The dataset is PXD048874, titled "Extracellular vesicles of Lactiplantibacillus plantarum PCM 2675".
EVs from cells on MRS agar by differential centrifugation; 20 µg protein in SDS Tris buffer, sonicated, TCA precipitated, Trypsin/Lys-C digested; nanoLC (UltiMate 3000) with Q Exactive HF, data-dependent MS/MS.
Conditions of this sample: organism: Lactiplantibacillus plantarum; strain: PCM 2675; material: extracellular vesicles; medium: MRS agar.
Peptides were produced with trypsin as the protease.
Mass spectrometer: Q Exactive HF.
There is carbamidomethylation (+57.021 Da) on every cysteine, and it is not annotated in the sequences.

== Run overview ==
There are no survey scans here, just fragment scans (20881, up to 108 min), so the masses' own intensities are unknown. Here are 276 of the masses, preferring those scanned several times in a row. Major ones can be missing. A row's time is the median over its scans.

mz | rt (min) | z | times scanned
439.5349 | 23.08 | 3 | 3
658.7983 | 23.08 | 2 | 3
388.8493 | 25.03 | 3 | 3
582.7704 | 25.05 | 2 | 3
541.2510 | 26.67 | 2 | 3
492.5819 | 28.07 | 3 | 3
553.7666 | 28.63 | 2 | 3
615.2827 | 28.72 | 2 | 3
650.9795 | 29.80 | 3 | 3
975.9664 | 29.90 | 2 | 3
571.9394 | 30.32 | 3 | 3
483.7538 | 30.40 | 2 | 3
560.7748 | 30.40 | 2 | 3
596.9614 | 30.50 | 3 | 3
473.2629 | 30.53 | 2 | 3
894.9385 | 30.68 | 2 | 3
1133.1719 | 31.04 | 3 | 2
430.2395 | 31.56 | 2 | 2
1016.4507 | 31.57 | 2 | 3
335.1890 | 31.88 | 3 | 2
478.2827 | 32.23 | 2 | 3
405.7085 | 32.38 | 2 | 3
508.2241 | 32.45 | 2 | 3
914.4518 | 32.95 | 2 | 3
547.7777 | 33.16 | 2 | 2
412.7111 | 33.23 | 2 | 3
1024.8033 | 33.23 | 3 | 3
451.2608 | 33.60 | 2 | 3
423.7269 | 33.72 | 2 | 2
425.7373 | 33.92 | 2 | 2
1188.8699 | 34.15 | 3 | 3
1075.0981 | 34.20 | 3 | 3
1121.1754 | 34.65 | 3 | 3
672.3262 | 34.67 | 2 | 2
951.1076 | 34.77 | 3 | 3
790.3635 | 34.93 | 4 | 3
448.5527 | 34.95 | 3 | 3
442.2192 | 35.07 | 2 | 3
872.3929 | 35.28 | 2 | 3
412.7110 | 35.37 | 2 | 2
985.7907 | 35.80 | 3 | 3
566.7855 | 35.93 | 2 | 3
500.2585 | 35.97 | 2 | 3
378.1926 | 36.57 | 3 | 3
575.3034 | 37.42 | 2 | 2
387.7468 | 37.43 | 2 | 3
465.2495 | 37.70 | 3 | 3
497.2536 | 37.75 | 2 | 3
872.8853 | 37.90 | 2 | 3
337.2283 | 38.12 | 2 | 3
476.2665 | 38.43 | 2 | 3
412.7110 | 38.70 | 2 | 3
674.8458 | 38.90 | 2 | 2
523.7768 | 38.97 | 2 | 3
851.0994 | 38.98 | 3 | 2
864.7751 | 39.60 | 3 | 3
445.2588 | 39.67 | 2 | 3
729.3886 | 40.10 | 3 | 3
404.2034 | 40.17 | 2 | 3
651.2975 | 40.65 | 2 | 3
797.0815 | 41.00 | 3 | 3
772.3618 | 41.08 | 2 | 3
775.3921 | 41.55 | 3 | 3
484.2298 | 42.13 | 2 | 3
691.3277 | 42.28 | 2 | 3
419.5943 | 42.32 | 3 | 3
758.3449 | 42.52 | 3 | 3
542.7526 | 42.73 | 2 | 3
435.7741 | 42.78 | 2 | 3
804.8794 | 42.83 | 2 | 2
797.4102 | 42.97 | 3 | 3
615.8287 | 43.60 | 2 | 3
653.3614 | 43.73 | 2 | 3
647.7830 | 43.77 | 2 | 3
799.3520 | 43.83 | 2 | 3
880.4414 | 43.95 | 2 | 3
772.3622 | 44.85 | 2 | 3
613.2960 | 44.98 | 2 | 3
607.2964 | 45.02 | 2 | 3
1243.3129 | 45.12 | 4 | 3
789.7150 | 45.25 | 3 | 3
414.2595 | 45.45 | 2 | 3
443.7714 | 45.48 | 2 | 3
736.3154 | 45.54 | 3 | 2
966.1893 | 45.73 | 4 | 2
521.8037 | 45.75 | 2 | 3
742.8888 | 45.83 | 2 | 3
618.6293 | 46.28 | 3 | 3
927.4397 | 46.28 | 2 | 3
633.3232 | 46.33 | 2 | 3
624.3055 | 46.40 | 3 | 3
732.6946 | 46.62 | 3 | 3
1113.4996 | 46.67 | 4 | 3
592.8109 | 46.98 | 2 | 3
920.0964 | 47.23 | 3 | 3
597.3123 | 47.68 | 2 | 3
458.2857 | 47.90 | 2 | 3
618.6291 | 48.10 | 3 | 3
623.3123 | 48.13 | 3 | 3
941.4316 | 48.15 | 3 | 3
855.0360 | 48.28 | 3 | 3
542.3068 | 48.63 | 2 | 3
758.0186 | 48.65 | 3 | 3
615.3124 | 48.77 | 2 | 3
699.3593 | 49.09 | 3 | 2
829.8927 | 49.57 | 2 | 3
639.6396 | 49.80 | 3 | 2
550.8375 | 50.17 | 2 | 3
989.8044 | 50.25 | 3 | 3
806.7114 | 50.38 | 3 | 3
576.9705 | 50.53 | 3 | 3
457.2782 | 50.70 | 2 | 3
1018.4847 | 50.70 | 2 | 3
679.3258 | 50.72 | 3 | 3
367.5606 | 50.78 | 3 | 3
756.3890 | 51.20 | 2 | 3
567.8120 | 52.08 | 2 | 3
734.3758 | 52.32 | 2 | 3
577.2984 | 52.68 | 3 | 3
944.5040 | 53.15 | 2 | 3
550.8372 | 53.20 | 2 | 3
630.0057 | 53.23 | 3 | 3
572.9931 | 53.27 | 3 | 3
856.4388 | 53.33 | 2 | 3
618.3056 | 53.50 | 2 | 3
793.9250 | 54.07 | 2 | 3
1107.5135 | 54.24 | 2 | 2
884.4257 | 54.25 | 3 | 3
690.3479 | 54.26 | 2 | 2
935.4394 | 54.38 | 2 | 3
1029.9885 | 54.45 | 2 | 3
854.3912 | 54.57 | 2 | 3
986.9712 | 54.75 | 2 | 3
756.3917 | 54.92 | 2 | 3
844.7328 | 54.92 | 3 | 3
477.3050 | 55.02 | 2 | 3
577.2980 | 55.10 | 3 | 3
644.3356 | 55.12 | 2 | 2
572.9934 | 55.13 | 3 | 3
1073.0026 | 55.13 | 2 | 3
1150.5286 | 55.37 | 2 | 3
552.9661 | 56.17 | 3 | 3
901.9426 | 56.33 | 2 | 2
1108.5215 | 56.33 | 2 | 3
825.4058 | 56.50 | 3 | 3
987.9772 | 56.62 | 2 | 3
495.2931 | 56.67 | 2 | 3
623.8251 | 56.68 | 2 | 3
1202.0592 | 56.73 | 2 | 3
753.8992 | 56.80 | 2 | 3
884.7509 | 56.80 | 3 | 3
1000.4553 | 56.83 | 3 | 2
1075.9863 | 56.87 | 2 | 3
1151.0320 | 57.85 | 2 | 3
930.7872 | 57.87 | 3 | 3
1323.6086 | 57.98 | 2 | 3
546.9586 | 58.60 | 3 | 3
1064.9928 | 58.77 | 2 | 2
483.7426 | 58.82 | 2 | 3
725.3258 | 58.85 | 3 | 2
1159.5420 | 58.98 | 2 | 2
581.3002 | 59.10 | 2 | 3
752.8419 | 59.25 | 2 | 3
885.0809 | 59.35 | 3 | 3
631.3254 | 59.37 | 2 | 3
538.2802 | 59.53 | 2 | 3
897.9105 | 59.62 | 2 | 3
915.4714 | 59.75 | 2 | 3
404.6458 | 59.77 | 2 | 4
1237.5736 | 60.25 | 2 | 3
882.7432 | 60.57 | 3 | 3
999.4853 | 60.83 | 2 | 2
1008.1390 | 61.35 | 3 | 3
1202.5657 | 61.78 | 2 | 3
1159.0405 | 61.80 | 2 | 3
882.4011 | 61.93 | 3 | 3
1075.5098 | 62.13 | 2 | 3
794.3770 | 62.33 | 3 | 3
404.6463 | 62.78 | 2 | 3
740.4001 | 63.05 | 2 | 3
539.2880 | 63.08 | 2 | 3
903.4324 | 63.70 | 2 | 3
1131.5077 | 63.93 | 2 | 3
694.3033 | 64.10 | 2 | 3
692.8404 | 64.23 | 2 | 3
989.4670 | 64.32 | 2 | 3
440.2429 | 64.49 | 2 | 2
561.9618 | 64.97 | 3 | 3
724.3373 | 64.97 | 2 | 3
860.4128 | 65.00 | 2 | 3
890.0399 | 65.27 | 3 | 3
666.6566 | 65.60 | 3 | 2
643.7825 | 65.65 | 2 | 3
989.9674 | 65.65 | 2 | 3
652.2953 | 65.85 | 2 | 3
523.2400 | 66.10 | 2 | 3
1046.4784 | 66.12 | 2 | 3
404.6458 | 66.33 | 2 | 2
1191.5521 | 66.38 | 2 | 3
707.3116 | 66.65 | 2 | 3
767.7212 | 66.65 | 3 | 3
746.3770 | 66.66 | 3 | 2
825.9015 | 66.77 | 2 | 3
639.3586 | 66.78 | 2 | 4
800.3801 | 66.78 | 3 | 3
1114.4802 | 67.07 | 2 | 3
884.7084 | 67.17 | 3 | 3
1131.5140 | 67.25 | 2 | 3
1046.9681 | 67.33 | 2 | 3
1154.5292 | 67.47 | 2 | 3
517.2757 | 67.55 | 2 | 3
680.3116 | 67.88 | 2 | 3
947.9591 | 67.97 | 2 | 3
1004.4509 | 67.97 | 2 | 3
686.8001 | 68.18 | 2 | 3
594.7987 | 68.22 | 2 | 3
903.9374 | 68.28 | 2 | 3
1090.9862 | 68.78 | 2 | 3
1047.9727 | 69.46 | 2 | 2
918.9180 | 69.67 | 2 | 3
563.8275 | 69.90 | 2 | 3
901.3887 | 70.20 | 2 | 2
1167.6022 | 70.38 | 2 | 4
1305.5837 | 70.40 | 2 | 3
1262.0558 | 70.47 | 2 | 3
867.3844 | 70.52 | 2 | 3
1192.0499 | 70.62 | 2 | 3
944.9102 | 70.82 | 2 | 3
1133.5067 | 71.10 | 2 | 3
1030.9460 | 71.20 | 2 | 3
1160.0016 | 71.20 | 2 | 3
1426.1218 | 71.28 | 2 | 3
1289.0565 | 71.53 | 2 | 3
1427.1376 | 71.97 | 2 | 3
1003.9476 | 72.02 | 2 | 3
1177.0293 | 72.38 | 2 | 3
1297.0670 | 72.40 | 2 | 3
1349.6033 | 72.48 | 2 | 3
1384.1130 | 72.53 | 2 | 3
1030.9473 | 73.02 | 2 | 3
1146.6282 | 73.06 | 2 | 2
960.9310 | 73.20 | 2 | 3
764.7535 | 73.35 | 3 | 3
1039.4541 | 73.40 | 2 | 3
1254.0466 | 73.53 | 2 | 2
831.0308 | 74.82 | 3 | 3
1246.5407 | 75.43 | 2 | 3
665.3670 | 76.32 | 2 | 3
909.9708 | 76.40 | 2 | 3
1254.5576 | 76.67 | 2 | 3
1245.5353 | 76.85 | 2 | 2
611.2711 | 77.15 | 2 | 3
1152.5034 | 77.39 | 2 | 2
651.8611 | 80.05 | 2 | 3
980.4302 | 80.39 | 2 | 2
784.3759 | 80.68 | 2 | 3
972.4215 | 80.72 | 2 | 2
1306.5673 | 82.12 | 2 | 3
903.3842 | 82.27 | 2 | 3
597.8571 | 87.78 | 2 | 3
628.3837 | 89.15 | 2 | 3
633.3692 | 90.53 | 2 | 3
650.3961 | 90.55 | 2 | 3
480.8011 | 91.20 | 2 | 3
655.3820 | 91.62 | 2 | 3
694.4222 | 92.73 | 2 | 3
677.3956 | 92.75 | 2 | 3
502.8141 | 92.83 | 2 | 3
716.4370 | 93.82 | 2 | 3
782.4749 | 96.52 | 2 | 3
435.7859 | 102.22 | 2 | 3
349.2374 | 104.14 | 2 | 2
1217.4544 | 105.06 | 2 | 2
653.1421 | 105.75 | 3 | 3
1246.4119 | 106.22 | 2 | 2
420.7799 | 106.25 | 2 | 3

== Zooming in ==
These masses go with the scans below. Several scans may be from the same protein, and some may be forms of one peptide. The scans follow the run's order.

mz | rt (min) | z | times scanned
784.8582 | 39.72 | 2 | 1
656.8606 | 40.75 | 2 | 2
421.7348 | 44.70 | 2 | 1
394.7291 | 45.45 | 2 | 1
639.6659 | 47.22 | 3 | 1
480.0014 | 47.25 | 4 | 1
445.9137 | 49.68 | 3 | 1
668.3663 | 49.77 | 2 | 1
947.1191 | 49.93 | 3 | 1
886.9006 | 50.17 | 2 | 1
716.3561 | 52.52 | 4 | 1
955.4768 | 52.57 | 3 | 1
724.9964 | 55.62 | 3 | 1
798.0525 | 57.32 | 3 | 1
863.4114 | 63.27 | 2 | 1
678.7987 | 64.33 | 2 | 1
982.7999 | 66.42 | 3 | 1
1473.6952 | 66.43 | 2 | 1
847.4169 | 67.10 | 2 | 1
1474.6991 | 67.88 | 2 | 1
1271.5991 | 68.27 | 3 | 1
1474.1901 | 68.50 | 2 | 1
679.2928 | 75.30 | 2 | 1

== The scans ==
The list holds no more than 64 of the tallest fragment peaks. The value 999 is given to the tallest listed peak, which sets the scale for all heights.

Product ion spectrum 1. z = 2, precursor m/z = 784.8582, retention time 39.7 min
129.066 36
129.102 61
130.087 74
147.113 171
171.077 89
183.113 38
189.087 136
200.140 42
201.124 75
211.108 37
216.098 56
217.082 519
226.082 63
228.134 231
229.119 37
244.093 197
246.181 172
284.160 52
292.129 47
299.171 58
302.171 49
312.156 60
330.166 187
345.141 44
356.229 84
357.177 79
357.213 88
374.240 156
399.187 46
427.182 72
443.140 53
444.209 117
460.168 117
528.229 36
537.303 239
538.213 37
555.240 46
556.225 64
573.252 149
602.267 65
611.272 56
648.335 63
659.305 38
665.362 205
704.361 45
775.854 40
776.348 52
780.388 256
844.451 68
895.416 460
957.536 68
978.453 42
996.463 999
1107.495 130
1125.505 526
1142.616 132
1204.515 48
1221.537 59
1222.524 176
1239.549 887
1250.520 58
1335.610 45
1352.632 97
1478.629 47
Annotation: 996.463 (y8) | 1239.549 (y10) | 1125.505 (y9) | 217.082 (b2) | 895.416 (y7) | 780.388 (y6) | 537.303 (y4) | 665.362 (y5) | 244.093 (internal NE) | 330.166 (b3) | 1222.524 (y10-NH3) | 246.181 (y2) | 147.113 (y1) | 374.240 (y3) | 573.252 (b5) | 189.087 (a2) | 1107.495 (y9-H2O) | 460.168 (internal NETD) | 444.209 (b4) | 1352.632 (y11) | 357.213 (y3-NH3) | 356.229 (y3-H2O) | 357.177 (internal INE) | 201.124 (internal DI-CO) | 130.087 (y1-NH3) | 427.182 (b4-NH3) | 556.225 (b5-NH3) | 648.335 (y5-NH3) | 226.082 (internal NE-H2O) | 129.102 (y1-H2O) | 312.156 (b3-H2O) | 1221.537 (y10-H2O) | 216.098 (internal NE-CO) | 611.272 (y10-H2O^2+) | 776.348 (parent-NH3^2+) | 302.171 (a3) | 292.129 (internal QY) | 555.240 (b5-H2O) | 1335.610 (y11-NH3) | 345.141 (internal NET) | 978.453 (y8-H2O) | 775.854 (parent-H2O^2+) | 229.119 (internal DI)
Peptide matches:
- TDINETDDQYQVK 0.99
Source protein: Acid shock protein (Lp19_1013, A0A0G9FCV9, Lactiplantibacillus plantarum)
Looks chimeric with: INAQGQLEQQQLAK (2+, m/z 784.92): 228.134 (b2) | 299.171 (b3) | 844.451 (y7) | 957.536 (y8) | 1142.616 (y10)

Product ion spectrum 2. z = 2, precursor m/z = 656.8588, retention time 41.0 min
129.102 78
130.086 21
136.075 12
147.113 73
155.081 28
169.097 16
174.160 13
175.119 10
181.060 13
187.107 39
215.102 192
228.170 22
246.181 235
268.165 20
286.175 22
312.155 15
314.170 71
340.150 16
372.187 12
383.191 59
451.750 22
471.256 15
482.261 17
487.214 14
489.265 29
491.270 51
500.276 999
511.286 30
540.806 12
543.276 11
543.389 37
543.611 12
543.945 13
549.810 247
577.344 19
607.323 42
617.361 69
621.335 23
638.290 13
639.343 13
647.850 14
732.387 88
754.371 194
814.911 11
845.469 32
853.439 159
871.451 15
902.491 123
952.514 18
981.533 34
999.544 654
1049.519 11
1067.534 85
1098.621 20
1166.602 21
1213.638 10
Annotation: 500.276 (y9^2+) | 999.544 (y9) | 549.810 (y10^2+) | 246.181 (y2) | 215.102 (b2) | 902.491 (y8) | 732.387 (y6) | 1067.534 (b10) | 129.102 (y1-H2O) | 147.113 (y1) | 314.170 (b3) | 617.361 (y5) | 383.191 (internal PGID) | 491.270 (y9-H2O^2+) | 607.323 (y11^2+) | 187.107 (a2) | 981.533 (y9-H2O) | 845.469 (y7) | 511.286 (internal PGIDK) | 489.265 (y4) | 155.081 (internal PG) | 228.170 (y2-H2O) | 286.175 (a3) | 451.750 (y8^2+) | 130.086 (y1-NH3) | 1166.602 (b11) | 268.165 (internal PGI) | 1098.621 (y10) | 952.514 (b9) | 312.155 (internal DVP) | 471.256 (y4-H2O) | 487.214 (internal DKQD) | 647.850 (parent-H2O^2+) | 639.343 (internal PGIDKQ) | 372.187 (internal DKQ) | 540.806 (y10-H2O^2+) | 1049.519 (b10-H2O) | 1213.638 (y11)
Peptide matches:
- VDVPGIDKQDVK 0.99
Source protein: Acid shock protein (Lp19_1013, A0A0G9FCV9, Lactiplantibacillus plantarum)

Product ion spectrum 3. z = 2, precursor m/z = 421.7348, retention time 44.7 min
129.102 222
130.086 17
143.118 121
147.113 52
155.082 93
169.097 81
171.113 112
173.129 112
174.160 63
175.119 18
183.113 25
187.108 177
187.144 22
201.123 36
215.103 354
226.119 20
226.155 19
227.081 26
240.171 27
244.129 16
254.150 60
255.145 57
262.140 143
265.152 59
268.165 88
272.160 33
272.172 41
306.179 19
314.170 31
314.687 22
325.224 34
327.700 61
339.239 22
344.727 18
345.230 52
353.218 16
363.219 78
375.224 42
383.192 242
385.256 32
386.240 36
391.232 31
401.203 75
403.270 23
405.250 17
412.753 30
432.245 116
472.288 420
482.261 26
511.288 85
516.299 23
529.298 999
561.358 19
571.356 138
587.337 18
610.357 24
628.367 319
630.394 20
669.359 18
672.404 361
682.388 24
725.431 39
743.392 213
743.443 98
Relative to scan 2, the neutral mass is about 470.25 Da lighter. Shared peaks include scan 2's b2, b3 and y1. Shifted by that mass, divided by the ion's charge: that scan's y6 to 262.140 (y2 here), y7 to 375.224 (y3 here), y8 to 432.245 (y4 here), y9 to 529.298 (y5 here), y9^2+ to 265.152 (y5^2+ here).
Annotation: 529.298 (y5) | 215.103 (b2) | 628.367 (y6) | 383.192 (internal PGID) | 129.102 (y1-H2O) | 743.392 (y7) | 187.108 (a2) | 262.140 (y2) | 143.118 (internal GI-CO) | 432.245 (y4) | 171.113 (internal GI) | 155.082 (internal PG) | 268.165 (internal PGI) | 511.288 (y5-H2O) | 254.150 (internal VPG) | 265.152 (y5^2+) | 147.113 (y1) | 375.224 (y3) | 314.170 (b3) | 610.357 (y6-H2O) | 314.687 (y6^2+) | 130.086 (y1-NH3) | 244.129 (y2-H2O)
Peptide matches:
- VDVPGIDK 0.99
Source protein: Acid shock protein (Lp19_1013, A0A0G9FCV9, Lactiplantibacillus plantarum)

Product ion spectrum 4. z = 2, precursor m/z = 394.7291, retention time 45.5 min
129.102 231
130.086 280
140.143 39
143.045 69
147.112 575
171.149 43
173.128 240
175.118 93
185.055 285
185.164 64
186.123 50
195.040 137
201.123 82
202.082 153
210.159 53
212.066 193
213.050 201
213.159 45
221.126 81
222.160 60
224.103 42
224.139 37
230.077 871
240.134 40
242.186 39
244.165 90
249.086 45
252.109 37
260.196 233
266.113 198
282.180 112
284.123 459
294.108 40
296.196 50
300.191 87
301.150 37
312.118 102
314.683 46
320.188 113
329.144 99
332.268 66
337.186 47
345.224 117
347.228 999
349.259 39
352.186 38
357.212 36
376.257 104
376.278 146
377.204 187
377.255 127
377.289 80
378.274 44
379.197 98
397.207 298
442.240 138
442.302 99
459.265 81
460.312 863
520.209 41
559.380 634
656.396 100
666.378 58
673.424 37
Annotation: 347.228 (y3) | 230.077 (b2) | 460.312 (y4) | 559.380 (y5) | 147.112 (y1) | 130.086 (y1-NH3) | 173.128 (internal LS-CO) | 260.196 (y2) | 129.102 (y1-H2O) | 213.050 (b2-NH3) | 212.066 (b2-H2O) | 202.082 (a2) | 282.180 (internal VLS-H2O) | 312.118 (b3-NH3) | 656.396 (y6-NH3) | 442.302 (y4-H2O) | 329.144 (b3) | 300.191 (internal VLS) | 201.123 (internal LS) | 185.164 (internal VL-CO) | 213.159 (internal VL) | 242.186 (y2-H2O) | 673.424 (y6) | 301.150 (a3)
Peptide matches:
- DNVLSIK 0.99
Source protein: Acid shock protein (Lp19_1013, A0A0G9FCV9, Lactiplantibacillus plantarum)

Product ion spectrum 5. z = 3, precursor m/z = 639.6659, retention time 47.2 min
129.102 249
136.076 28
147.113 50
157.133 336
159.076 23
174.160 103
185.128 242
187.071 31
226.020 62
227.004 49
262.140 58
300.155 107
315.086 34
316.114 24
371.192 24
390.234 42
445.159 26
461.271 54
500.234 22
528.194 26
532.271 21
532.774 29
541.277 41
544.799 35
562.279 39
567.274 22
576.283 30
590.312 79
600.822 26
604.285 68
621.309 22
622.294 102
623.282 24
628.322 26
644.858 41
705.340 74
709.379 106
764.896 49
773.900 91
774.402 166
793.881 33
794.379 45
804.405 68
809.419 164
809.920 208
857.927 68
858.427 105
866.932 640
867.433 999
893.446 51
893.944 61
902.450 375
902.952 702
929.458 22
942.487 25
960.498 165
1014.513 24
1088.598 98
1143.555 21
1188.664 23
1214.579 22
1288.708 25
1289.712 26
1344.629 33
Annotation: 867.433 (y16^2+ isotope) | 902.952 (y17^2+ isotope) | 866.932 (y16^2+) | 902.450 (y17^2+) | 157.133 (a2) | 129.102 (y1-H2O) | 185.128 (b2) | 809.920 (y15^2+ isotope) | 774.402 (y14^2+ isotope) | 960.498 (y9) | 809.419 (y15^2+) | 300.155 (b3) | 709.379 (y13^2+) | 858.427 (y16-H2O^2+ isotope) | 1088.598 (y10) | 773.900 (y14^2+) | 590.312 (y5) | 705.340 (y6) | 804.405 (y7) | 857.927 (y16-H2O^2+) | 893.944 (y17-NH3^2+) | 262.140 (y2) | 461.271 (y4) | 893.446 (y17-H2O^2+) | 147.113 (y1) | 764.896 (y14-H2O^2+) | 390.234 (y3) | 644.858 (y12^2+) | 544.799 (y10^2+) | 187.071 (internal AD) | 445.159 (internal DAEE) | 1289.712 (y12 isotope) | 1288.708 (y12) | 942.487 (y9-H2O) | 316.114 (internal DAE) | 371.192 (b4) | 1014.513 (b10) | 159.076 (internal AD-CO) | 500.234 (b5)
Peptide matches:
- LADAEETVKGVVDEAKDK 0.99
Source protein: UPF0337 protein lp_1708 (lp_1708, Q88WD3, Lactiplantibacillus plantarum)

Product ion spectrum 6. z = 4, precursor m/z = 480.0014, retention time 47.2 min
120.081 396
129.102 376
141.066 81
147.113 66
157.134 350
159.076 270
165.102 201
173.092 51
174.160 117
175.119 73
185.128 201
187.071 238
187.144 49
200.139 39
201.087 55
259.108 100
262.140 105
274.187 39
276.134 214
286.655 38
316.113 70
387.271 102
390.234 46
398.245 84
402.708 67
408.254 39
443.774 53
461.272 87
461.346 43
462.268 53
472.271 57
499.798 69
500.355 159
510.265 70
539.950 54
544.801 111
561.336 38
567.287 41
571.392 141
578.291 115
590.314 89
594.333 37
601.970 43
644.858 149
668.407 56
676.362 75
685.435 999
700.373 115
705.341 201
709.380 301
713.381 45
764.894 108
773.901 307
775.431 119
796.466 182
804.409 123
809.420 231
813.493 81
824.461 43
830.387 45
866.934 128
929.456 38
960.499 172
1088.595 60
Same neutral mass as scan 5, at another charge and at about the same time. Shared peaks include scan 5's y9, y10, y10^2+, y12^2+, y13^2+, y14^2+, y15^2+ and y16^2+.
Annotation: 129.102 (y1-H2O) | 157.134 (a2) | 773.901 (y14^2+) | 709.380 (y13^2+) | 809.420 (y15^2+) | 185.128 (b2) | 705.341 (y6) | 960.499 (y9) | 644.858 (y12^2+) | 866.934 (y16^2+) | 804.409 (y7) | 700.373 (y13-H2O^2+) | 578.291 (y16^3+) | 544.801 (y10^2+) | 764.894 (y14-H2O^2+) | 262.140 (y2) | 590.314 (y5) | 461.272 (y4) | 316.113 (internal DAE) | 402.708 (y7^2+) | 147.113 (y1) | 1088.595 (y10) | 539.950 (y15^3+) | 390.234 (y3) | 601.970 (y17^3+) | 286.655 (y5-H2O^2+) | 594.333 (y11^2+)
Peptide matches:
- LADAEETVKGVVDEAKDK 0.99
Source protein: UPF0337 protein lp_1708 (lp_1708, Q88WD3, Lactiplantibacillus plantarum)

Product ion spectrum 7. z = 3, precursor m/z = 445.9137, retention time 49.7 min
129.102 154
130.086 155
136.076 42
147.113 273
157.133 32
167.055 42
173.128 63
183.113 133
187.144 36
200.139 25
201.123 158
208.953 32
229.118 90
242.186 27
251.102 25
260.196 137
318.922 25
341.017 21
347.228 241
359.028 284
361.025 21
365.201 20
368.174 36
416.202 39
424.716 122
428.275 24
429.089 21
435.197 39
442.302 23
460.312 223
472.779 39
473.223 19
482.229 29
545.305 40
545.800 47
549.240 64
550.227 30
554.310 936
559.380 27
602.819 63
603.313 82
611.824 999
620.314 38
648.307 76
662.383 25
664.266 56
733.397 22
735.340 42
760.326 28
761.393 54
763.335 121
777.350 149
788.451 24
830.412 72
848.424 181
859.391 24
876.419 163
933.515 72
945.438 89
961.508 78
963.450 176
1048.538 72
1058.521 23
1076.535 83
Compared with scan 4, this peptide measures about 547.28 Da heavier. Recurring here: that scan's y1, y2, y3, y4 and y5. Shifted by that mass: scan 4's b2 to 777.350 (b6 here), b3 to 876.419 (b7 here).
Annotation: 611.824 (y10^2+) | 554.310 (y9^2+) | 147.113 (y1) | 347.228 (y3) | 460.312 (y4) | 848.424 (a7) | 876.419 (b7) | 201.123 (a2) | 130.086 (y1-NH3) | 129.102 (y1-H2O) | 777.350 (b6) | 260.196 (y2) | 229.118 (b2) | 1076.535 (b9) | 603.313 (y10-NH3^2+) | 1048.538 (a9) | 549.240 (internal YRDN) | 602.819 (y10-H2O^2+) | 545.800 (y9-NH3^2+) | 136.076 (Imm-Y) | 545.305 (y9-H2O^2+) | 435.197 (internal DYR) | 472.779 (y8^2+) | 550.227 (internal DYRD) | 760.326 (b6-NH3) | 559.380 (y5) | 242.186 (y2-H2O) | 859.391 (b7-NH3) | 788.451 (y7) | 442.302 (y4-H2O) | 1058.521 (b9-H2O)
Peptide matches:
- LDYRDNVLSIK 0.99
Source protein: Acid shock protein (Lp19_1013, A0A0G9FCV9, Lactiplantibacillus plantarum)

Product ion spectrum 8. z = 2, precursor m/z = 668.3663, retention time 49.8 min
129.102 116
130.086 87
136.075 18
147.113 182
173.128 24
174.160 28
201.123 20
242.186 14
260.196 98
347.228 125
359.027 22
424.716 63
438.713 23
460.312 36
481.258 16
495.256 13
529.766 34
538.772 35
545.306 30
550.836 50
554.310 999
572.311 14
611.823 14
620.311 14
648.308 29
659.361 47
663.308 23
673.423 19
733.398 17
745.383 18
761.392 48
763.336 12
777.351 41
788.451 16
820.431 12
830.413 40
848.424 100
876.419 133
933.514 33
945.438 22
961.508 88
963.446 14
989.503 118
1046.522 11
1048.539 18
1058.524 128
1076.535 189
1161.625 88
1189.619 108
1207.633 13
The same neutral mass as scan 7, at another charge and at about the same time. Shared peaks include scan 7's b9, y1, y2, y3, y4, y7, y9^2+ and y10^2+.
Annotation: 554.310 (y9^2+) | 1076.535 (b9) | 147.113 (y1) | 876.419 (b7) | 1058.524 (b9-H2O) | 347.228 (y3) | 989.503 (b8) | 129.102 (y1-H2O) | 1189.619 (b10) | 848.424 (a7) | 260.196 (y2) | 961.508 (a8) | 1161.625 (a10) | 130.086 (y1-NH3) | 659.361 (parent-H2O^2+) | 777.351 (b6) | 460.312 (y4) | 538.772 (b9^2+) | 529.766 (b9-H2O^2+) | 545.306 (y9-H2O^2+) | 663.308 (b5) | 438.713 (b7^2+) | 201.123 (a2) | 673.423 (y6) | 136.075 (Imm-Y) | 1048.539 (a9) | 788.451 (y7) | 611.823 (y10^2+) | 242.186 (y2-H2O) | 495.256 (b8^2+)
Peptide matches:
- LDYRDNVLSIK 0.99
Source protein: Acid shock protein (Lp19_1013, A0A0G9FCV9, Lactiplantibacillus plantarum)

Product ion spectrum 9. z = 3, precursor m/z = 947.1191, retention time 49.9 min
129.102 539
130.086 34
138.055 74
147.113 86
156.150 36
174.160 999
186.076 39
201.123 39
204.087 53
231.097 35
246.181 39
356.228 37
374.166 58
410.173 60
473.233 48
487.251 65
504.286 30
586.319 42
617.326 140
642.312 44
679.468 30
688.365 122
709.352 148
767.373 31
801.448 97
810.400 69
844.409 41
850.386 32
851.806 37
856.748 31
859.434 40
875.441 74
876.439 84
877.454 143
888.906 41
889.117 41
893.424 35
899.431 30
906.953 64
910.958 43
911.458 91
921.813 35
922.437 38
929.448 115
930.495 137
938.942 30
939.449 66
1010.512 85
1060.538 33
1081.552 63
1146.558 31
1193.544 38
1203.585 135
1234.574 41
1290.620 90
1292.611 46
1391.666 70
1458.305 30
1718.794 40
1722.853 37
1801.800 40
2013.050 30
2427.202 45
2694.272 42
Annotation: 129.102 (y1-H2O) | 617.326 (y5) | 930.495 (y8) | 1203.585 (y11) | 688.365 (y6) | 801.448 (y7) | 1290.620 (y12) | 147.113 (y1) | 1391.666 (y13) | 939.449 (y18-H2O^2+ isotope) | 487.251 (b6) | 586.319 (b7) | 844.409 (b9) | 888.906 (y17-NH3^2+) | 201.123 (b2) | 246.181 (y2) | 356.228 (y3-H2O) | 130.086 (y1-NH3) | 1146.558 (y10) | 938.942 (y18-H2O^2+)
Peptide matches:
- ISGSAAVEETTATTETSGSEELANEQVK 0.99
Source protein: Nucleoside transport protein (JH395_02210, A0A0L7Y2W3, Lactiplantibacillus plantarum)

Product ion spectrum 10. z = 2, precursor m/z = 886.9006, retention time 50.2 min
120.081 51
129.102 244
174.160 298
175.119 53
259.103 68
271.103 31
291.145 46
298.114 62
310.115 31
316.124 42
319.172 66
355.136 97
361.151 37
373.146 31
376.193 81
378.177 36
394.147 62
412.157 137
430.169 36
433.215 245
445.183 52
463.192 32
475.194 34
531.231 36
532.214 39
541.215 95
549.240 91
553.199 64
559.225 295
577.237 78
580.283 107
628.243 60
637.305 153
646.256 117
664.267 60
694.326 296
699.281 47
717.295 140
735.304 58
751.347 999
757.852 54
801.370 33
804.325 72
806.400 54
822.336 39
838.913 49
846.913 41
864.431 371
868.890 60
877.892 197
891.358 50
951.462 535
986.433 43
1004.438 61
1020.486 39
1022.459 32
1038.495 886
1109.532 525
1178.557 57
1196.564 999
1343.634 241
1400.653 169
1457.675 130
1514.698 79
Annotation: none made
Peptide matches: no peptide assigned

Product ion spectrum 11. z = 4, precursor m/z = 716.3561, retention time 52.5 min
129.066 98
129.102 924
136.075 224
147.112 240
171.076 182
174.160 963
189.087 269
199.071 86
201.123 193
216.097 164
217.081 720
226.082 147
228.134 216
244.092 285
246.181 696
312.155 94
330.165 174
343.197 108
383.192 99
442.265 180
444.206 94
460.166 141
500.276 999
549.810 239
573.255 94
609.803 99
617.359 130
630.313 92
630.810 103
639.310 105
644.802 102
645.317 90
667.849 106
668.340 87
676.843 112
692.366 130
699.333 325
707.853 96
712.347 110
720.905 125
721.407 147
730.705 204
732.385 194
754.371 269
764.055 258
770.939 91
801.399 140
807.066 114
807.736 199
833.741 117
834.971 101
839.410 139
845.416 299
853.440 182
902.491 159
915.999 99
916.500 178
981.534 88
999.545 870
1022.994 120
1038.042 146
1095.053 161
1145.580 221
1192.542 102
Relative to scan 1, this peptide measures about 1293.69 Da heavier. Recurring here: scan 1's b2, b3, b4, b5, y1 and y2.
Annotation: 500.276 (y9^2+) | 129.102 (y1-H2O) | 999.545 (y9) | 217.081 (b2) | 246.181 (y2) | 244.092 (internal NE) | 189.087 (a2) | 764.055 (y20^3+) | 147.112 (y1) | 549.810 (y10^2+) | 136.075 (Imm-Y) | 1145.580 (y20^2+) | 228.134 (internal IN) | 732.385 (y6) | 442.265 (internal VKVD) | 916.500 (y16^2+ isotope) | 330.165 (b3) | 216.097 (internal NE-CO) | 1095.053 (y19^2+) | 902.491 (y8) | 226.082 (internal NE-H2O) | 721.407 (y13^2+ isotope) | 460.166 (internal NETD) | 617.359 (y5) | 720.905 (y13^2+) | 807.066 (y21^3+) | 343.197 (y3-H2O) | 383.192 (internal PGID) | 915.999 (y16^2+) | 444.206 (b4) | 573.255 (b5) | 312.155 (b3-H2O) | 981.534 (y9-H2O) | 199.071 (b2-H2O)
Peptide matches:
- TDINETDDQYQVKVDVPGIDKQDVK 0.99
Source protein: Acid shock protein (Lp19_1013, A0A0G9FCV9, Lactiplantibacillus plantarum)

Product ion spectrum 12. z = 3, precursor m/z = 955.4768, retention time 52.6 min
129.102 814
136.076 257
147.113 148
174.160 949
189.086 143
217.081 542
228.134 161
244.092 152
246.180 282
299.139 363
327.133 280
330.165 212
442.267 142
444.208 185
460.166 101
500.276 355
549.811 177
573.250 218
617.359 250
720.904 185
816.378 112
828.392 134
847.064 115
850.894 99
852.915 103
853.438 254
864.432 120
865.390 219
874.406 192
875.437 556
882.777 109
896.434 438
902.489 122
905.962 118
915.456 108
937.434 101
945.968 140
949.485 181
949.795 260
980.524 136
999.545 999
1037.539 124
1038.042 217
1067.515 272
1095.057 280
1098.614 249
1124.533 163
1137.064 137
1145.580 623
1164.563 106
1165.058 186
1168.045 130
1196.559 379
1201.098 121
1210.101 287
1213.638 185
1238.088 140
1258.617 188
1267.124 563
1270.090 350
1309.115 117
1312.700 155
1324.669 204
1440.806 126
Annotation: 999.545 (y9) | 129.102 (y1-H2O) | 1145.580 (y20^2+) | 1267.124 (y22^2+) | 217.081 (b2) | 500.276 (y9^2+) | 1210.101 (y21^2+) | 246.180 (y2) | 1095.057 (y19^2+) | 136.076 (Imm-Y) | 617.359 (y5) | 1098.614 (y10) | 573.250 (b5) | 1038.042 (y18^2+ isotope) | 330.165 (b3) | 1258.617 (y22-NH3^2+) | 720.904 (y13^2+) | 444.208 (b4) | 1213.638 (y11) | 549.811 (y10^2+) | 228.134 (internal IN) | 1312.700 (y12) | 244.092 (internal NE) | 147.113 (y1) | 189.086 (a2) | 442.267 (internal VKVD) | 1137.064 (y20-NH3^2+) | 1440.806 (y13) | 1037.539 (y18^2+) | 902.489 (y8) | 1201.098 (y21-H2O^2+) | 1309.115 (b23^2+) | 816.378 (b14-H2O^2+) | 882.777 (y23^3+) | 460.166 (internal NETD)
Peptide matches:
- TDINETDDQYQVKVDVPGIDKQDVK via the M+2 peak 0.99
Source protein: Acid shock protein (Lp19_1013, A0A0G9FCV9, Lactiplantibacillus plantarum)

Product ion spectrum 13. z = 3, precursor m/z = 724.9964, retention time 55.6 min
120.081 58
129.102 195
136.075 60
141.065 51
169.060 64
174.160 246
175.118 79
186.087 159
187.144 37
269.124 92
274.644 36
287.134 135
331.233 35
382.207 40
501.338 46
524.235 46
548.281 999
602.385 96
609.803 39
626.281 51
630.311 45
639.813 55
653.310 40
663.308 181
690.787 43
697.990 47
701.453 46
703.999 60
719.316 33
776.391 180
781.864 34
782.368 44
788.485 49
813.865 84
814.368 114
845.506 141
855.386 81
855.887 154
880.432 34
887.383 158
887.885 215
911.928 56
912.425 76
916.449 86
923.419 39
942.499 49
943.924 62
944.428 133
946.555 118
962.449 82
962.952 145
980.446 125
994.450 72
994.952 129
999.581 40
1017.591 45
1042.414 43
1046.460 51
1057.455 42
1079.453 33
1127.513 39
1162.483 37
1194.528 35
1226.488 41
Annotation: 548.281 (y4) | 887.885 (y14^2+ isotope) | 663.308 (y5) | 776.391 (y6) | 186.087 (b2) | 887.383 (y14^2+) | 855.887 (y14-CH4SO^2+ isotope) | 962.952 (y16-CH4SO^2+ isotope) | 287.134 (b3) | 944.428 (y15^2+ isotope) | 994.952 (y16^2+ isotope) | 980.446 (y8) | 814.368 (y13^2+ isotope) | 269.124 (b3-H2O) | 916.449 (y8-CH4SO) | 813.865 (y13^2+) | 962.449 (y16-CH4SO^2+) | 855.386 (y14-CH4SO^2+) | 175.118 (y1) | 912.425 (y15-CH4SO^2+ isotope) | 994.450 (y16^2+) | 169.060 (b2-NH3) | 943.924 (y15^2+) | 120.081 (Imm-F) | 911.928 (y15-CH4SO^2+) | 1046.460 (b9) | 782.368 (y13-CH4SO^2+ isotope) | 690.787 (b12-NH3^2+) | 382.207 (b4-H2O) | 1127.513 (y9) | 923.419 (y7) | 274.644 (y4^2+) | 781.864 (y13-CH4SO^2+) | 719.316 (parent-NH3^3+)
Peptide matches:
- ANTLM[+15.9949]NRNDFGM[+15.9949]LDPFER 0.99
Source protein: Acid shock protein (Lp19_1013, A0A0G9FCV9, Lactiplantibacillus plantarum)

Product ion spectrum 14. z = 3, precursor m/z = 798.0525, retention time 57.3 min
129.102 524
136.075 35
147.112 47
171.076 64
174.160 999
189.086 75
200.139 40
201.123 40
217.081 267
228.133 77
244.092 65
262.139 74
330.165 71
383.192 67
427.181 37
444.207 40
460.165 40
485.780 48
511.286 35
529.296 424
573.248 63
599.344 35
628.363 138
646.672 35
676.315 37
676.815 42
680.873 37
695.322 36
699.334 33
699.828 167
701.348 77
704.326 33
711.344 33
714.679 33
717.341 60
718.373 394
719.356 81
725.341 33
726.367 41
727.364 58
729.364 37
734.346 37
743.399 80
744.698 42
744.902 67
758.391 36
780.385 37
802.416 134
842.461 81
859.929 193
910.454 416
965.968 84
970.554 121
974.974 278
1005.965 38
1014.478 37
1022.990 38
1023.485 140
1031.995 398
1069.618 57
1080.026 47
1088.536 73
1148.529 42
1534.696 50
Compared with scan 11, this peptide measures about 470.26 Da lighter. Shared peaks include that scan's b2, b3, b4, b5 and y1. Shifted by that mass, divided by the ion's charge: that scan's y9 to 529.296 (y5 here), y13^2+ to 485.780 (y9^2+ here), y16^2+ to 680.873 (y12^2+ here), y19^2+ to 859.929 (y15^2+ here), y20^2+ to 910.454 (y16^2+ here).
Annotation: 129.102 (y1-H2O) | 529.296 (y5) | 910.454 (y16^2+) | 1031.995 (y18^2+) | 974.974 (y17^2+) | 217.081 (b2) | 859.929 (y15^2+) | 1023.485 (y18-NH3^2+) | 628.363 (y6) | 802.416 (y14^2+) | 970.554 (y9) | 965.968 (y17-H2O^2+) | 842.461 (y8) | 228.133 (internal IN) | 189.086 (a2) | 262.139 (y2) | 1088.536 (y19^2+) | 330.165 (b3) | 383.192 (internal PGID) | 744.902 (y13^2+) | 244.092 (internal NE) | 573.248 (b5) | 1069.618 (y10) | 485.780 (y9^2+) | 147.112 (y1) | 1080.026 (y19-NH3^2+) | 726.367 (y7-NH3) | 200.139 (internal IN-CO) | 444.207 (b4) | 460.165 (internal NETD) | 1022.990 (y18-H2O^2+) | 427.181 (b4-NH3) | 680.873 (y12^2+) | 511.286 (y5-H2O) | 599.344 (y11^2+) | 136.075 (Imm-Y)
Peptide matches:
- TDINETDDQYQVKVDVPGIDK 0.99
Source protein: Acid shock protein (Lp19_1013, A0A0G9FCV9, Lactiplantibacillus plantarum)

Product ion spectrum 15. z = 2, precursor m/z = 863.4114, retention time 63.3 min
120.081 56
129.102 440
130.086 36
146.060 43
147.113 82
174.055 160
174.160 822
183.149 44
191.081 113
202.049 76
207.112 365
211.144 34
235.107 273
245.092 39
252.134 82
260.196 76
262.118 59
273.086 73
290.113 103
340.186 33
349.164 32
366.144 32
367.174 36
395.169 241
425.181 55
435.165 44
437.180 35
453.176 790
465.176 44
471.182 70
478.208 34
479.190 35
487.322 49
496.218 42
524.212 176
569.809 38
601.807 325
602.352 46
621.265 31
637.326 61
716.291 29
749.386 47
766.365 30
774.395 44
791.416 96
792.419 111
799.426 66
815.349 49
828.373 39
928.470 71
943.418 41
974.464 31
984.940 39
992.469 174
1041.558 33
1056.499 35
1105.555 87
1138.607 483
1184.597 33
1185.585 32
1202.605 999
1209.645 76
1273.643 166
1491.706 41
Annotation: 1202.605 (y10) | 453.176 (b3) | 1138.607 (y10-CH4SO) | 129.102 (y1-H2O) | 207.112 (a2) | 601.807 (y10^2+) | 235.107 (b2) | 524.212 (b4) | 992.469 (y8) | 1273.643 (y11) | 290.113 (internal W[+31.9898]A) | 1105.555 (y9) | 147.113 (y1) | 260.196 (y2) | 1209.645 (y11-CH4SO) | 928.470 (y8-CH4SO) | 799.426 (y7-CH4SO) | 637.326 (y11^2+) | 262.118 (internal W[+31.9898]A-CO) | 120.081 (Imm-F) | 425.181 (a3) | 487.322 (y4) | 749.386 (y6) | 602.352 (y5) | 183.149 (internal PL-CO) | 435.165 (b3-H2O) | 496.218 (a4) | 1491.706 (y12) | 569.809 (y10-CH4SO^2+) | 130.086 (y1-NH3) | 437.180 (internal FW[+31.9898]A) | 211.144 (internal PL) | 340.186 (internal PLE) | 1184.597 (y10-H2O) | 1041.558 (y9-CH4SO) | 366.144 (internal FW[+31.9898]) | 1185.585 (y10-NH3) | 974.464 (y8-H2O) | 621.265 (b5) | 716.291 (internal PLENM[+15.9949]D)
Peptide matches:
- SFW[+31.9898]APLENM[+15.9949]DQVLK 0.90
Source protein: Acid shock protein (Lp19_1013, A0A0G9FCV9, Lactiplantibacillus plantarum)

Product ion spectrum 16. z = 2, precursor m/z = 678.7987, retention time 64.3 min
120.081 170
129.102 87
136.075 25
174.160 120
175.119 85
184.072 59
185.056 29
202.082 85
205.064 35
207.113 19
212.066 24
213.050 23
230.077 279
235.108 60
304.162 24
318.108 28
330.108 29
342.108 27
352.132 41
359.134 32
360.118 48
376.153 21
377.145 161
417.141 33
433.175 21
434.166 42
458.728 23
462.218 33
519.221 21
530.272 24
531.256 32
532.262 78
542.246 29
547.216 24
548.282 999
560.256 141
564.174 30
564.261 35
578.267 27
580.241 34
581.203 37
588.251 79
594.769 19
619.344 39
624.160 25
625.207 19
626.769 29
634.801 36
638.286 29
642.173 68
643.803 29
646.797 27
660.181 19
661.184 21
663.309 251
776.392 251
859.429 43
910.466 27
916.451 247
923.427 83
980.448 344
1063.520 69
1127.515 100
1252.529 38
Relative to scan 13, the neutral mass is about 816.38 Da lighter. The peaks in common include that scan's y1, y4, y5, y6, y7, y8 and y9. Shifted by that mass: that scan's b9 to 230.077 (b2 here).
Annotation: 548.282 (y4) | 980.448 (y8) | 230.077 (b2) | 776.392 (y6) | 663.309 (y5) | 916.451 (y8-CH4SO) | 120.081 (Imm-F) | 377.145 (b3) | 1127.515 (y9) | 175.119 (y1) | 202.082 (a2) | 923.427 (y7) | 532.262 (y9-CH4SO^2+) | 1063.520 (y9-CH4SO) | 360.118 (b3-NH3) | 859.429 (y7-CH4SO) | 434.166 (b4) | 352.132 (internal FGM[+15.9949]) | 581.203 (b5) | 205.064 (internal GM[+15.9949]) | 564.261 (y9^2+) | 417.141 (b4-NH3) | 462.218 (y7^2+) | 359.134 (b3-H2O) | 531.256 (y4-NH3) | 564.174 (b5-NH3) | 646.797 (parent-CH4SO^2+) | 304.162 (y2) | 212.066 (b2-H2O) | 530.272 (y4-H2O) | 213.050 (b2-NH3) | 433.175 (internal GM[+15.9949]LD) | 376.153 (internal M[+15.9949]LD)
Peptide matches:
- NDFGM[+15.9949]LDPFER 0.99
Source protein: Acid shock protein (Lp19_1013, A0A0G9FCV9, Lactiplantibacillus plantarum)

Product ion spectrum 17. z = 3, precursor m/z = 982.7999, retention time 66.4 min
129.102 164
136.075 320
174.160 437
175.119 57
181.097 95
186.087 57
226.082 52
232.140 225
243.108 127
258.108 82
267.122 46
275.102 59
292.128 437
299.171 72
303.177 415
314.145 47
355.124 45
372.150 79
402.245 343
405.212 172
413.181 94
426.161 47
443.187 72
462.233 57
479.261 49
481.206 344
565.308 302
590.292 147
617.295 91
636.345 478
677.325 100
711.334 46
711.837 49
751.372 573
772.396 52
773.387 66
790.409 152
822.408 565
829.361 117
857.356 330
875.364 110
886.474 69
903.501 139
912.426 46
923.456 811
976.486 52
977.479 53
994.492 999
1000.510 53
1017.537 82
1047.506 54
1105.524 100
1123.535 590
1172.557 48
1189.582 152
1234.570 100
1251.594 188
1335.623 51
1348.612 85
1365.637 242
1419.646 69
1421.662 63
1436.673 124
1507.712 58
Annotation: 994.492 (y10) | 923.456 (y9) | 1123.535 (y11) | 751.372 (y7) | 822.408 (y8) | 636.345 (y6) | 292.128 (b2) | 303.177 (y3) | 402.245 (y4) | 136.075 (Imm-Y) | 565.308 (y5) | 1365.637 (y13) | 232.140 (y2) | 1251.594 (y12) | 405.212 (b3) | 790.409 (b7) | 1189.582 (b11) | 590.292 (b5) | 243.108 (internal NQ) | 1436.673 (y14) | 677.325 (b6) | 1234.570 (y12-NH3) | 1105.524 (y11-H2O) | 617.295 (y12-H2O^2+) | 1348.612 (y13-NH3) | 258.108 (internal QE) | 1017.537 (b9) | 372.150 (internal NQE) | 299.171 (internal QLG) | 443.187 (internal ANQE) | 1419.646 (y14-NH3) | 773.387 (b7-NH3) | 1421.662 (b13-H2O) | 275.102 (b2-NH3) | 1507.712 (y15) | 462.233 (b4) | 175.119 (y1) | 186.087 (internal GQ) | 1000.510 (b9-NH3) | 772.396 (b7-H2O) | 976.486 (y10-H2O) | 1335.623 (b12-NH3) | 1172.557 (b11-NH3) | 314.145 (internal ANQ)
Peptide matches:
- YQLGQSLLNGDYSAANQEATADAYVAGR 0.99
Source protein: Aggregation promoting factor (NAB2_0902, A0AAW3RHY4, Lactiplantibacillus plantarum)

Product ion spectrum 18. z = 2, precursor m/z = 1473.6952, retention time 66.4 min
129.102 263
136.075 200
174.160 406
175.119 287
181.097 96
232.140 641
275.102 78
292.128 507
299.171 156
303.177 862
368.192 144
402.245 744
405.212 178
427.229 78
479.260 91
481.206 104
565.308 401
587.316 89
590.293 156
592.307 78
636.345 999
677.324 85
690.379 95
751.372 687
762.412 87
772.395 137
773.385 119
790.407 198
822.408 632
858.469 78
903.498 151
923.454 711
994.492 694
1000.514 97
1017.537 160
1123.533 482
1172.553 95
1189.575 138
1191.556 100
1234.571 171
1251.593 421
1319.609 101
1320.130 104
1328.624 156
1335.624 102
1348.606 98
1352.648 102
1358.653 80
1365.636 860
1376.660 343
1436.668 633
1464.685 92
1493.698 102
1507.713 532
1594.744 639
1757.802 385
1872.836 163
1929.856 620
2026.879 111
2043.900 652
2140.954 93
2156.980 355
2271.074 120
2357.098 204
The same neutral mass as scan 17, at another charge and at about the same time. The peaks in common include scan 17's y8, y9, y10, y11, y12, y13, y14 and y15.
Annotation: 636.345 (y6) | 303.177 (y3) | 1365.636 (y13) | 402.245 (y4) | 923.454 (y9) | 994.492 (y10) | 751.372 (y7) | 2043.900 (y20) | 232.140 (y2) | 1594.744 (y16) | 1436.668 (y14) | 822.408 (y8) | 1929.856 (y19) | 1507.713 (y15) | 292.128 (b2) | 1123.533 (y11) | 1251.593 (y12) | 565.308 (y5) | 1757.802 (y17) | 2156.980 (y21) | 175.119 (y1) | 2357.098 (y23) | 136.075 (Imm-Y) | 790.407 (b7) | 405.212 (b3) | 1234.571 (y12-NH3) | 1872.836 (y18) | 1017.537 (b9) | 590.293 (b5) | 299.171 (internal QLG) | 903.498 (b8) | 1189.575 (b11) | 772.395 (b7-H2O) | 773.385 (b7-NH3) | 2026.879 (y20-NH3) | 1493.698 (b14-NH3) | 1352.648 (b12) | 1335.624 (b12-NH3) | 1319.609 (y26-NH3^2+) | 1348.606 (y13-NH3) | 1000.514 (b9-NH3) | 1172.553 (b11-NH3) | 1464.685 (parent-H2O^2+) | 762.412 (a7) | 677.324 (b6) | 275.102 (b2-NH3) | 427.229 (internal QLGQ)
Peptide matches:
- YQLGQSLLNGDYSAANQEATADAYVAGR 0.99
Source protein: Aggregation promoting factor (NAB2_0902, A0AAW3RHY4, Lactiplantibacillus plantarum)

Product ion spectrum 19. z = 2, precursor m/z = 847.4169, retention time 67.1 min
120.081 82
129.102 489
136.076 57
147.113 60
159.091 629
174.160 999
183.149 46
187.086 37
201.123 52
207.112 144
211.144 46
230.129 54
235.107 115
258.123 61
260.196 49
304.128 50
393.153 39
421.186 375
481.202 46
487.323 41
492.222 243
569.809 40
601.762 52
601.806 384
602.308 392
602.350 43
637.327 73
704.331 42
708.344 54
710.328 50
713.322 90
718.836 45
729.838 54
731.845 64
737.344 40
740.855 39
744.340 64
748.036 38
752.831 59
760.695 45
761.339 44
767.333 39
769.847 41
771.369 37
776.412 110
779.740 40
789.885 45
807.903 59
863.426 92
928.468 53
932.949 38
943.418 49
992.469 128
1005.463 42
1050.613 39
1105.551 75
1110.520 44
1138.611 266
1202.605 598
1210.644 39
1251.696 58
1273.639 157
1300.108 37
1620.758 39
Against scan 15, the neutral mass is about 31.99 Da lighter. Recurring here: scan 15's y4, y5, y8, y9, y10, y10^2+, y11 and y11^2+. Moved by the same mass: that scan's b3 to 421.186, b4 to 492.222.
Annotation: 159.091 (Imm-W) | 1202.605 (y10) | 129.102 (y1-H2O) | 602.308 (y10^2+ isotope) | 601.806 (y10^2+) | 421.186 (b3) | 1138.611 (y10-CH4SO) | 492.222 (b4) | 1273.639 (y11) | 207.112 (a2) | 992.469 (y8) | 235.107 (b2) | 863.426 (y7) | 120.081 (Imm-F) | 1105.551 (y9) | 637.327 (y11^2+) | 258.123 (internal WA) | 147.113 (y1) | 230.129 (internal WA-CO) | 928.468 (y8-CH4SO) | 260.196 (y2) | 183.149 (internal PL-CO) | 211.144 (internal PL) | 602.350 (y5) | 487.323 (y4) | 569.809 (y10-CH4SO^2+)
Peptide matches:
- SFWAPLENM[+15.9949]DQVLK 0.99
Source protein: Acid shock protein (Lp19_1013, A0A0G9FCV9, Lactiplantibacillus plantarum)

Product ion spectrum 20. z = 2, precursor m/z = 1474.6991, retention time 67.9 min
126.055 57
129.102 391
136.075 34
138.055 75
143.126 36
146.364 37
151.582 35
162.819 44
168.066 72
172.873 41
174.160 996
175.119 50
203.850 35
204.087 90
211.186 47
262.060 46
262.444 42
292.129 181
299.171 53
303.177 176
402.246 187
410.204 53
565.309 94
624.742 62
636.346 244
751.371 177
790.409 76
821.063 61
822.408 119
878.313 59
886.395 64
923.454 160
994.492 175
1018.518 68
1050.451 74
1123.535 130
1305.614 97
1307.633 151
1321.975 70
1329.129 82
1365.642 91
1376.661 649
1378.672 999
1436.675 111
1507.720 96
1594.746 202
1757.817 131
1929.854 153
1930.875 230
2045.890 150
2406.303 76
Annotation: 636.346 (y6) | 1594.746 (y16) | 402.246 (y4) | 292.129 (b2) | 751.371 (y7) | 303.177 (y3) | 994.492 (y10) | 923.454 (y9) | 1929.854 (y19) | 1757.817 (y17) | 1123.535 (y11) | 822.408 (y8) | 1436.675 (y14) | 1507.720 (y15) | 565.309 (y5) | 1365.642 (y13) | 790.409 (b7) | 1018.518 (b9) | 299.171 (internal QLG) | 175.119 (y1) | 136.075 (Imm-Y)
Peptide matches:
- YQLGQSLLN[+0.9840]GDYSAANQEATADAYVAGR via the M+1 peak 0.55
- YQLGQSLLNGDYSAANQEATADAYVAGR via the M+2 peak 0.35
The 1 Da shift has two readings: isotope or deamidation.
Source protein: Aggregation promoting factor (NAB2_0902, A0AAW3RHY4, Lactiplantibacillus plantarum)

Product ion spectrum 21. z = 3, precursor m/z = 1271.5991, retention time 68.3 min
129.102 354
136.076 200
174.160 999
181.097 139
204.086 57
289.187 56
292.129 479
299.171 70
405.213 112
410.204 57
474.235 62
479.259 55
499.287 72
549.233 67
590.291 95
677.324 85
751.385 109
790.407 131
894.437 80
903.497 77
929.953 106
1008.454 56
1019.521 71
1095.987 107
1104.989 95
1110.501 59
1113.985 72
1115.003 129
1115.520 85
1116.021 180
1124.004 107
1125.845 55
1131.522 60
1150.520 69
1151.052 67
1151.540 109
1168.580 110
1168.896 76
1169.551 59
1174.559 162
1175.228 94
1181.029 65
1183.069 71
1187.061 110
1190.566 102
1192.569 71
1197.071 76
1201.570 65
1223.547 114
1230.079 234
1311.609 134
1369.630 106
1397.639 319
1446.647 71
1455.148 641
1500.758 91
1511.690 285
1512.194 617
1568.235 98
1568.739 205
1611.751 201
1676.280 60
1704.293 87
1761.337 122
Annotation: 1455.148 (y28^2+) | 292.129 (b2) | 129.102 (y1-H2O) | 1397.639 (y27^2+) | 1511.690 (b14) | 1230.079 (y24^2+) | 1568.739 (y30^2+ isotope) | 1611.751 (y31^2+) | 136.076 (Imm-Y) | 1116.021 (y21^2+ isotope) | 1311.609 (y25^2+) | 790.407 (b7) | 405.213 (b3) | 929.953 (y18^2+) | 1190.566 (b11) | 1568.235 (y30^2+) | 590.291 (b5) | 1500.758 (y14) | 1704.293 (y33^2+) | 1115.520 (y21^2+) | 677.324 (b6) | 894.437 (y17^2+) | 903.497 (b8) | 1446.647 (y28-NH3^2+) | 299.171 (internal QLG) | 1151.052 (y22^2+) | 289.187 (y3)
Peptide matches:
- YQLGQSLLN[+0.9840]GDYSAANQEATADAYVAGRYGSWTAAK via the M+1 peak 0.90
Source protein: Aggregation promoting factor (NAB2_0902, A0AAW3RHY4, Lactiplantibacillus plantarum)

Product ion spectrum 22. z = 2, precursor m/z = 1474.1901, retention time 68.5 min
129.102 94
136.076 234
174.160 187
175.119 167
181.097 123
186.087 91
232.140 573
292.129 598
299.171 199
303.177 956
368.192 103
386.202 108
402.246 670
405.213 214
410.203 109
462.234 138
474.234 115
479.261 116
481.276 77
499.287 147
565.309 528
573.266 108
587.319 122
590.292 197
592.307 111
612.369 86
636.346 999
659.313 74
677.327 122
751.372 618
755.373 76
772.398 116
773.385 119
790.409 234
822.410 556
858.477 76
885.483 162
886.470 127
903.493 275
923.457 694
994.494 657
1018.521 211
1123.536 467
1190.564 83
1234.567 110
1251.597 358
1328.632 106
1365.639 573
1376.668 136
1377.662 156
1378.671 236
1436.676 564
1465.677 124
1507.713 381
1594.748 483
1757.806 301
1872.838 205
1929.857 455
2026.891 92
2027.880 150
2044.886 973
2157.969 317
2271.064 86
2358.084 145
Against scan 17, this peptide measures about 0.99 Da heavier. The peaks in common include that scan's y8, y9, y10, y11, y12, y13, y14 and y15. Moved by the same mass: that scan's b9 to 1018.521, b11 to 1190.564.
Annotation: 636.346 (y6) | 2044.886 (y20) | 303.177 (y3) | 923.457 (y9) | 402.246 (y4) | 994.494 (y10) | 751.372 (y7) | 292.129 (b2) | 232.140 (y2) | 1365.639 (y13) | 1436.676 (y14) | 822.410 (y8) | 565.309 (y5) | 1594.748 (y16) | 1123.536 (y11) | 1929.857 (y19) | 1507.713 (y15) | 1251.597 (y12) | 2157.969 (y21) | 1757.806 (y17) | 903.493 (b8) | 790.409 (b7) | 136.076 (Imm-Y) | 405.213 (b3) | 1018.521 (b9) | 1872.838 (y18) | 299.171 (internal QLG) | 590.292 (b5) | 175.119 (y1) | 885.483 (b8-H2O) | 2358.084 (y23) | 462.234 (b4) | 886.470 (b8-NH3) | 1465.677 (parent-NH3^2+) | 677.327 (b6) | 773.385 (b7-NH3) | 772.398 (b7-H2O) | 1234.567 (y12-NH3) | 573.266 (b5-NH3) | 386.202 (internal LGQS) | 1328.632 (y26^2+) | 186.087 (internal GQ) | 2271.064 (y22) | 1190.564 (b11) | 659.313 (b6-H2O)
Peptide matches:
- YQLGQSLLN[+0.9840]GDYSAANQEATADAYVAGR 0.99
Source protein: Aggregation promoting factor (NAB2_0902, A0AAW3RHY4, Lactiplantibacillus plantarum)

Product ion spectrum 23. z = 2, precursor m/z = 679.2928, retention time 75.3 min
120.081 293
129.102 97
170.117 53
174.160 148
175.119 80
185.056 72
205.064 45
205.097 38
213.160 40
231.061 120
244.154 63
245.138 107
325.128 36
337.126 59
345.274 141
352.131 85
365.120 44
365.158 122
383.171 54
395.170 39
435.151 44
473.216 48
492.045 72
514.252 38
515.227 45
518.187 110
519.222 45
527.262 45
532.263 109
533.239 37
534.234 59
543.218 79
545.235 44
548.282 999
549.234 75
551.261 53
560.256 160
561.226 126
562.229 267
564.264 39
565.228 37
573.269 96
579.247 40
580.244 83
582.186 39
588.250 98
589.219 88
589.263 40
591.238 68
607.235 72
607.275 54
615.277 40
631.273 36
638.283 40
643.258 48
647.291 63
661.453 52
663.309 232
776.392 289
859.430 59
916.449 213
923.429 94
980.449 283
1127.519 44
Compared with scan 16, this peptide measures about 0.99 Da heavier. Shared peaks include scan 16's y1, y4, y5, y6, y7, y8, y9 and y9^2+. Shifted by that mass: scan 16's b2 to 231.061, b4 to 435.151, b5 to 582.186.
Annotation: 548.282 (y4) | 120.081 (Imm-F) | 776.392 (y6) | 980.449 (y8) | 663.309 (y5) | 916.449 (y8-CH4SO) | 231.061 (b2) | 518.187 (b5-CH4SO) | 532.263 (y9-CH4SO^2+) | 923.429 (y7) | 352.131 (internal FGM[+15.9949]) | 175.119 (y1) | 647.291 (parent-CH4SO^2+) | 859.430 (y7-CH4SO) | 1127.519 (y9) | 435.151 (b4) | 582.186 (b5) | 564.264 (y9^2+) | 631.273 (b6-CH4SO)
Peptide matches:
- N[+0.9840]DFGM[+15.9949]LDPFER 0.98
Source protein: Acid shock protein (Lp19_1013, A0A0G9FCV9, Lactiplantibacillus plantarum)

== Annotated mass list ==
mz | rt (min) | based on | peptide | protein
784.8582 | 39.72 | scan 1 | TDINETDDQYQVK | Acid shock protein (A0A0G9FCV9)
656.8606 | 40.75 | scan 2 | VDVPGIDKQDVK | Acid shock protein (A0A0G9FCV9)
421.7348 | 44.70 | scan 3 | VDVPGIDK | Acid shock protein (A0A0G9FCV9)
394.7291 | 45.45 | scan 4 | DNVLSIK | Acid shock protein (A0A0G9FCV9)
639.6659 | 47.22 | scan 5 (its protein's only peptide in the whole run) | LADAEETVKGVVDEAKDK | lp_1708 (rests on one peptide)
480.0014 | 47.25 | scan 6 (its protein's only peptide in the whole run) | LADAEETVKGVVDEAKDK | lp_1708 (rests on one peptide)
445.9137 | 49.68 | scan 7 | LDYRDNVLSIK | Acid shock protein (A0A0G9FCV9)
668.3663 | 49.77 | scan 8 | LDYRDNVLSIK | Acid shock protein (A0A0G9FCV9)
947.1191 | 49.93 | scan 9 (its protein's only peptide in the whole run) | ISGSAAVEETTATTETSGSEELANEQVK | Nucleoside transport protein (A0A0L7Y2W3) (rests on one peptide)
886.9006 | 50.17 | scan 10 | no label | -
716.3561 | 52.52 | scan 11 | TDINETDDQYQVKVDVPGIDKQDVK | Acid shock protein (A0A0G9FCV9)
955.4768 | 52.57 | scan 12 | TDINETDDQYQVKVDVPGIDKQDVK via the M+2 peak | Acid shock protein (A0A0G9FCV9)
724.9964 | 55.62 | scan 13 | ANTLM[+15.9949]NRNDFGM[+15.9949]LDPFER | Acid shock protein (A0A0G9FCV9)
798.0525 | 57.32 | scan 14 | TDINETDDQYQVKVDVPGIDK | Acid shock protein (A0A0G9FCV9)
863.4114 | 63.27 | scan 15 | SFW[+31.9898]APLENM[+15.9949]DQVLK | Acid shock protein (A0A0G9FCV9)
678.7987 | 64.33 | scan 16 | NDFGM[+15.9949]LDPFER | Acid shock protein (A0A0G9FCV9)
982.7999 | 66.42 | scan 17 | YQLGQSLLNGDYSAANQEATADAYVAGR | Aggregation promoting factor (A0AAW3RHY4)
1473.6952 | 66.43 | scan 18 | YQLGQSLLNGDYSAANQEATADAYVAGR | Aggregation promoting factor (A0AAW3RHY4)
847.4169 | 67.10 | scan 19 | SFWAPLENM[+15.9949]DQVLK | Acid shock protein (A0A0G9FCV9)
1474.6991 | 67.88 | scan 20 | YQLGQSLLN[+0.9840]GDYSAANQEATADAYVAGR via the M+1 peak (uncertain) | Aggregation promoting factor (A0AAW3RHY4)
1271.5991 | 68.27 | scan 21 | YQLGQSLLN[+0.9840]GDYSAANQEATADAYVAGRYGSWTAAK via the M+1 peak | Aggregation promoting factor (A0AAW3RHY4)
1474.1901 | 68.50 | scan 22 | YQLGQSLLN[+0.9840]GDYSAANQEATADAYVAGR | Aggregation promoting factor (A0AAW3RHY4)
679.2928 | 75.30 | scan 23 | N[+0.9840]DFGM[+15.9949]LDPFER | Acid shock protein (A0A0G9FCV9)

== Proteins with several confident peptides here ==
- Scans 1, 2, 3, 4, 7, 8, 11, 12, 13, 14, 15, 16, 19 and 23: 10 peptides of Acid shock protein (Lp19_1013, A0A0G9FCV9, Lactiplantibacillus plantarum). These scans cover residues 2-19 and 23-72 of its 140 residues.
- Scans 17, 18, 20, 21 and 22: 2 peptides of Aggregation promoting factor (NAB2_0902, A0AAW3RHY4, Lactiplantibacillus plantarum). These scans cover residues 310-345 of its 354 residues.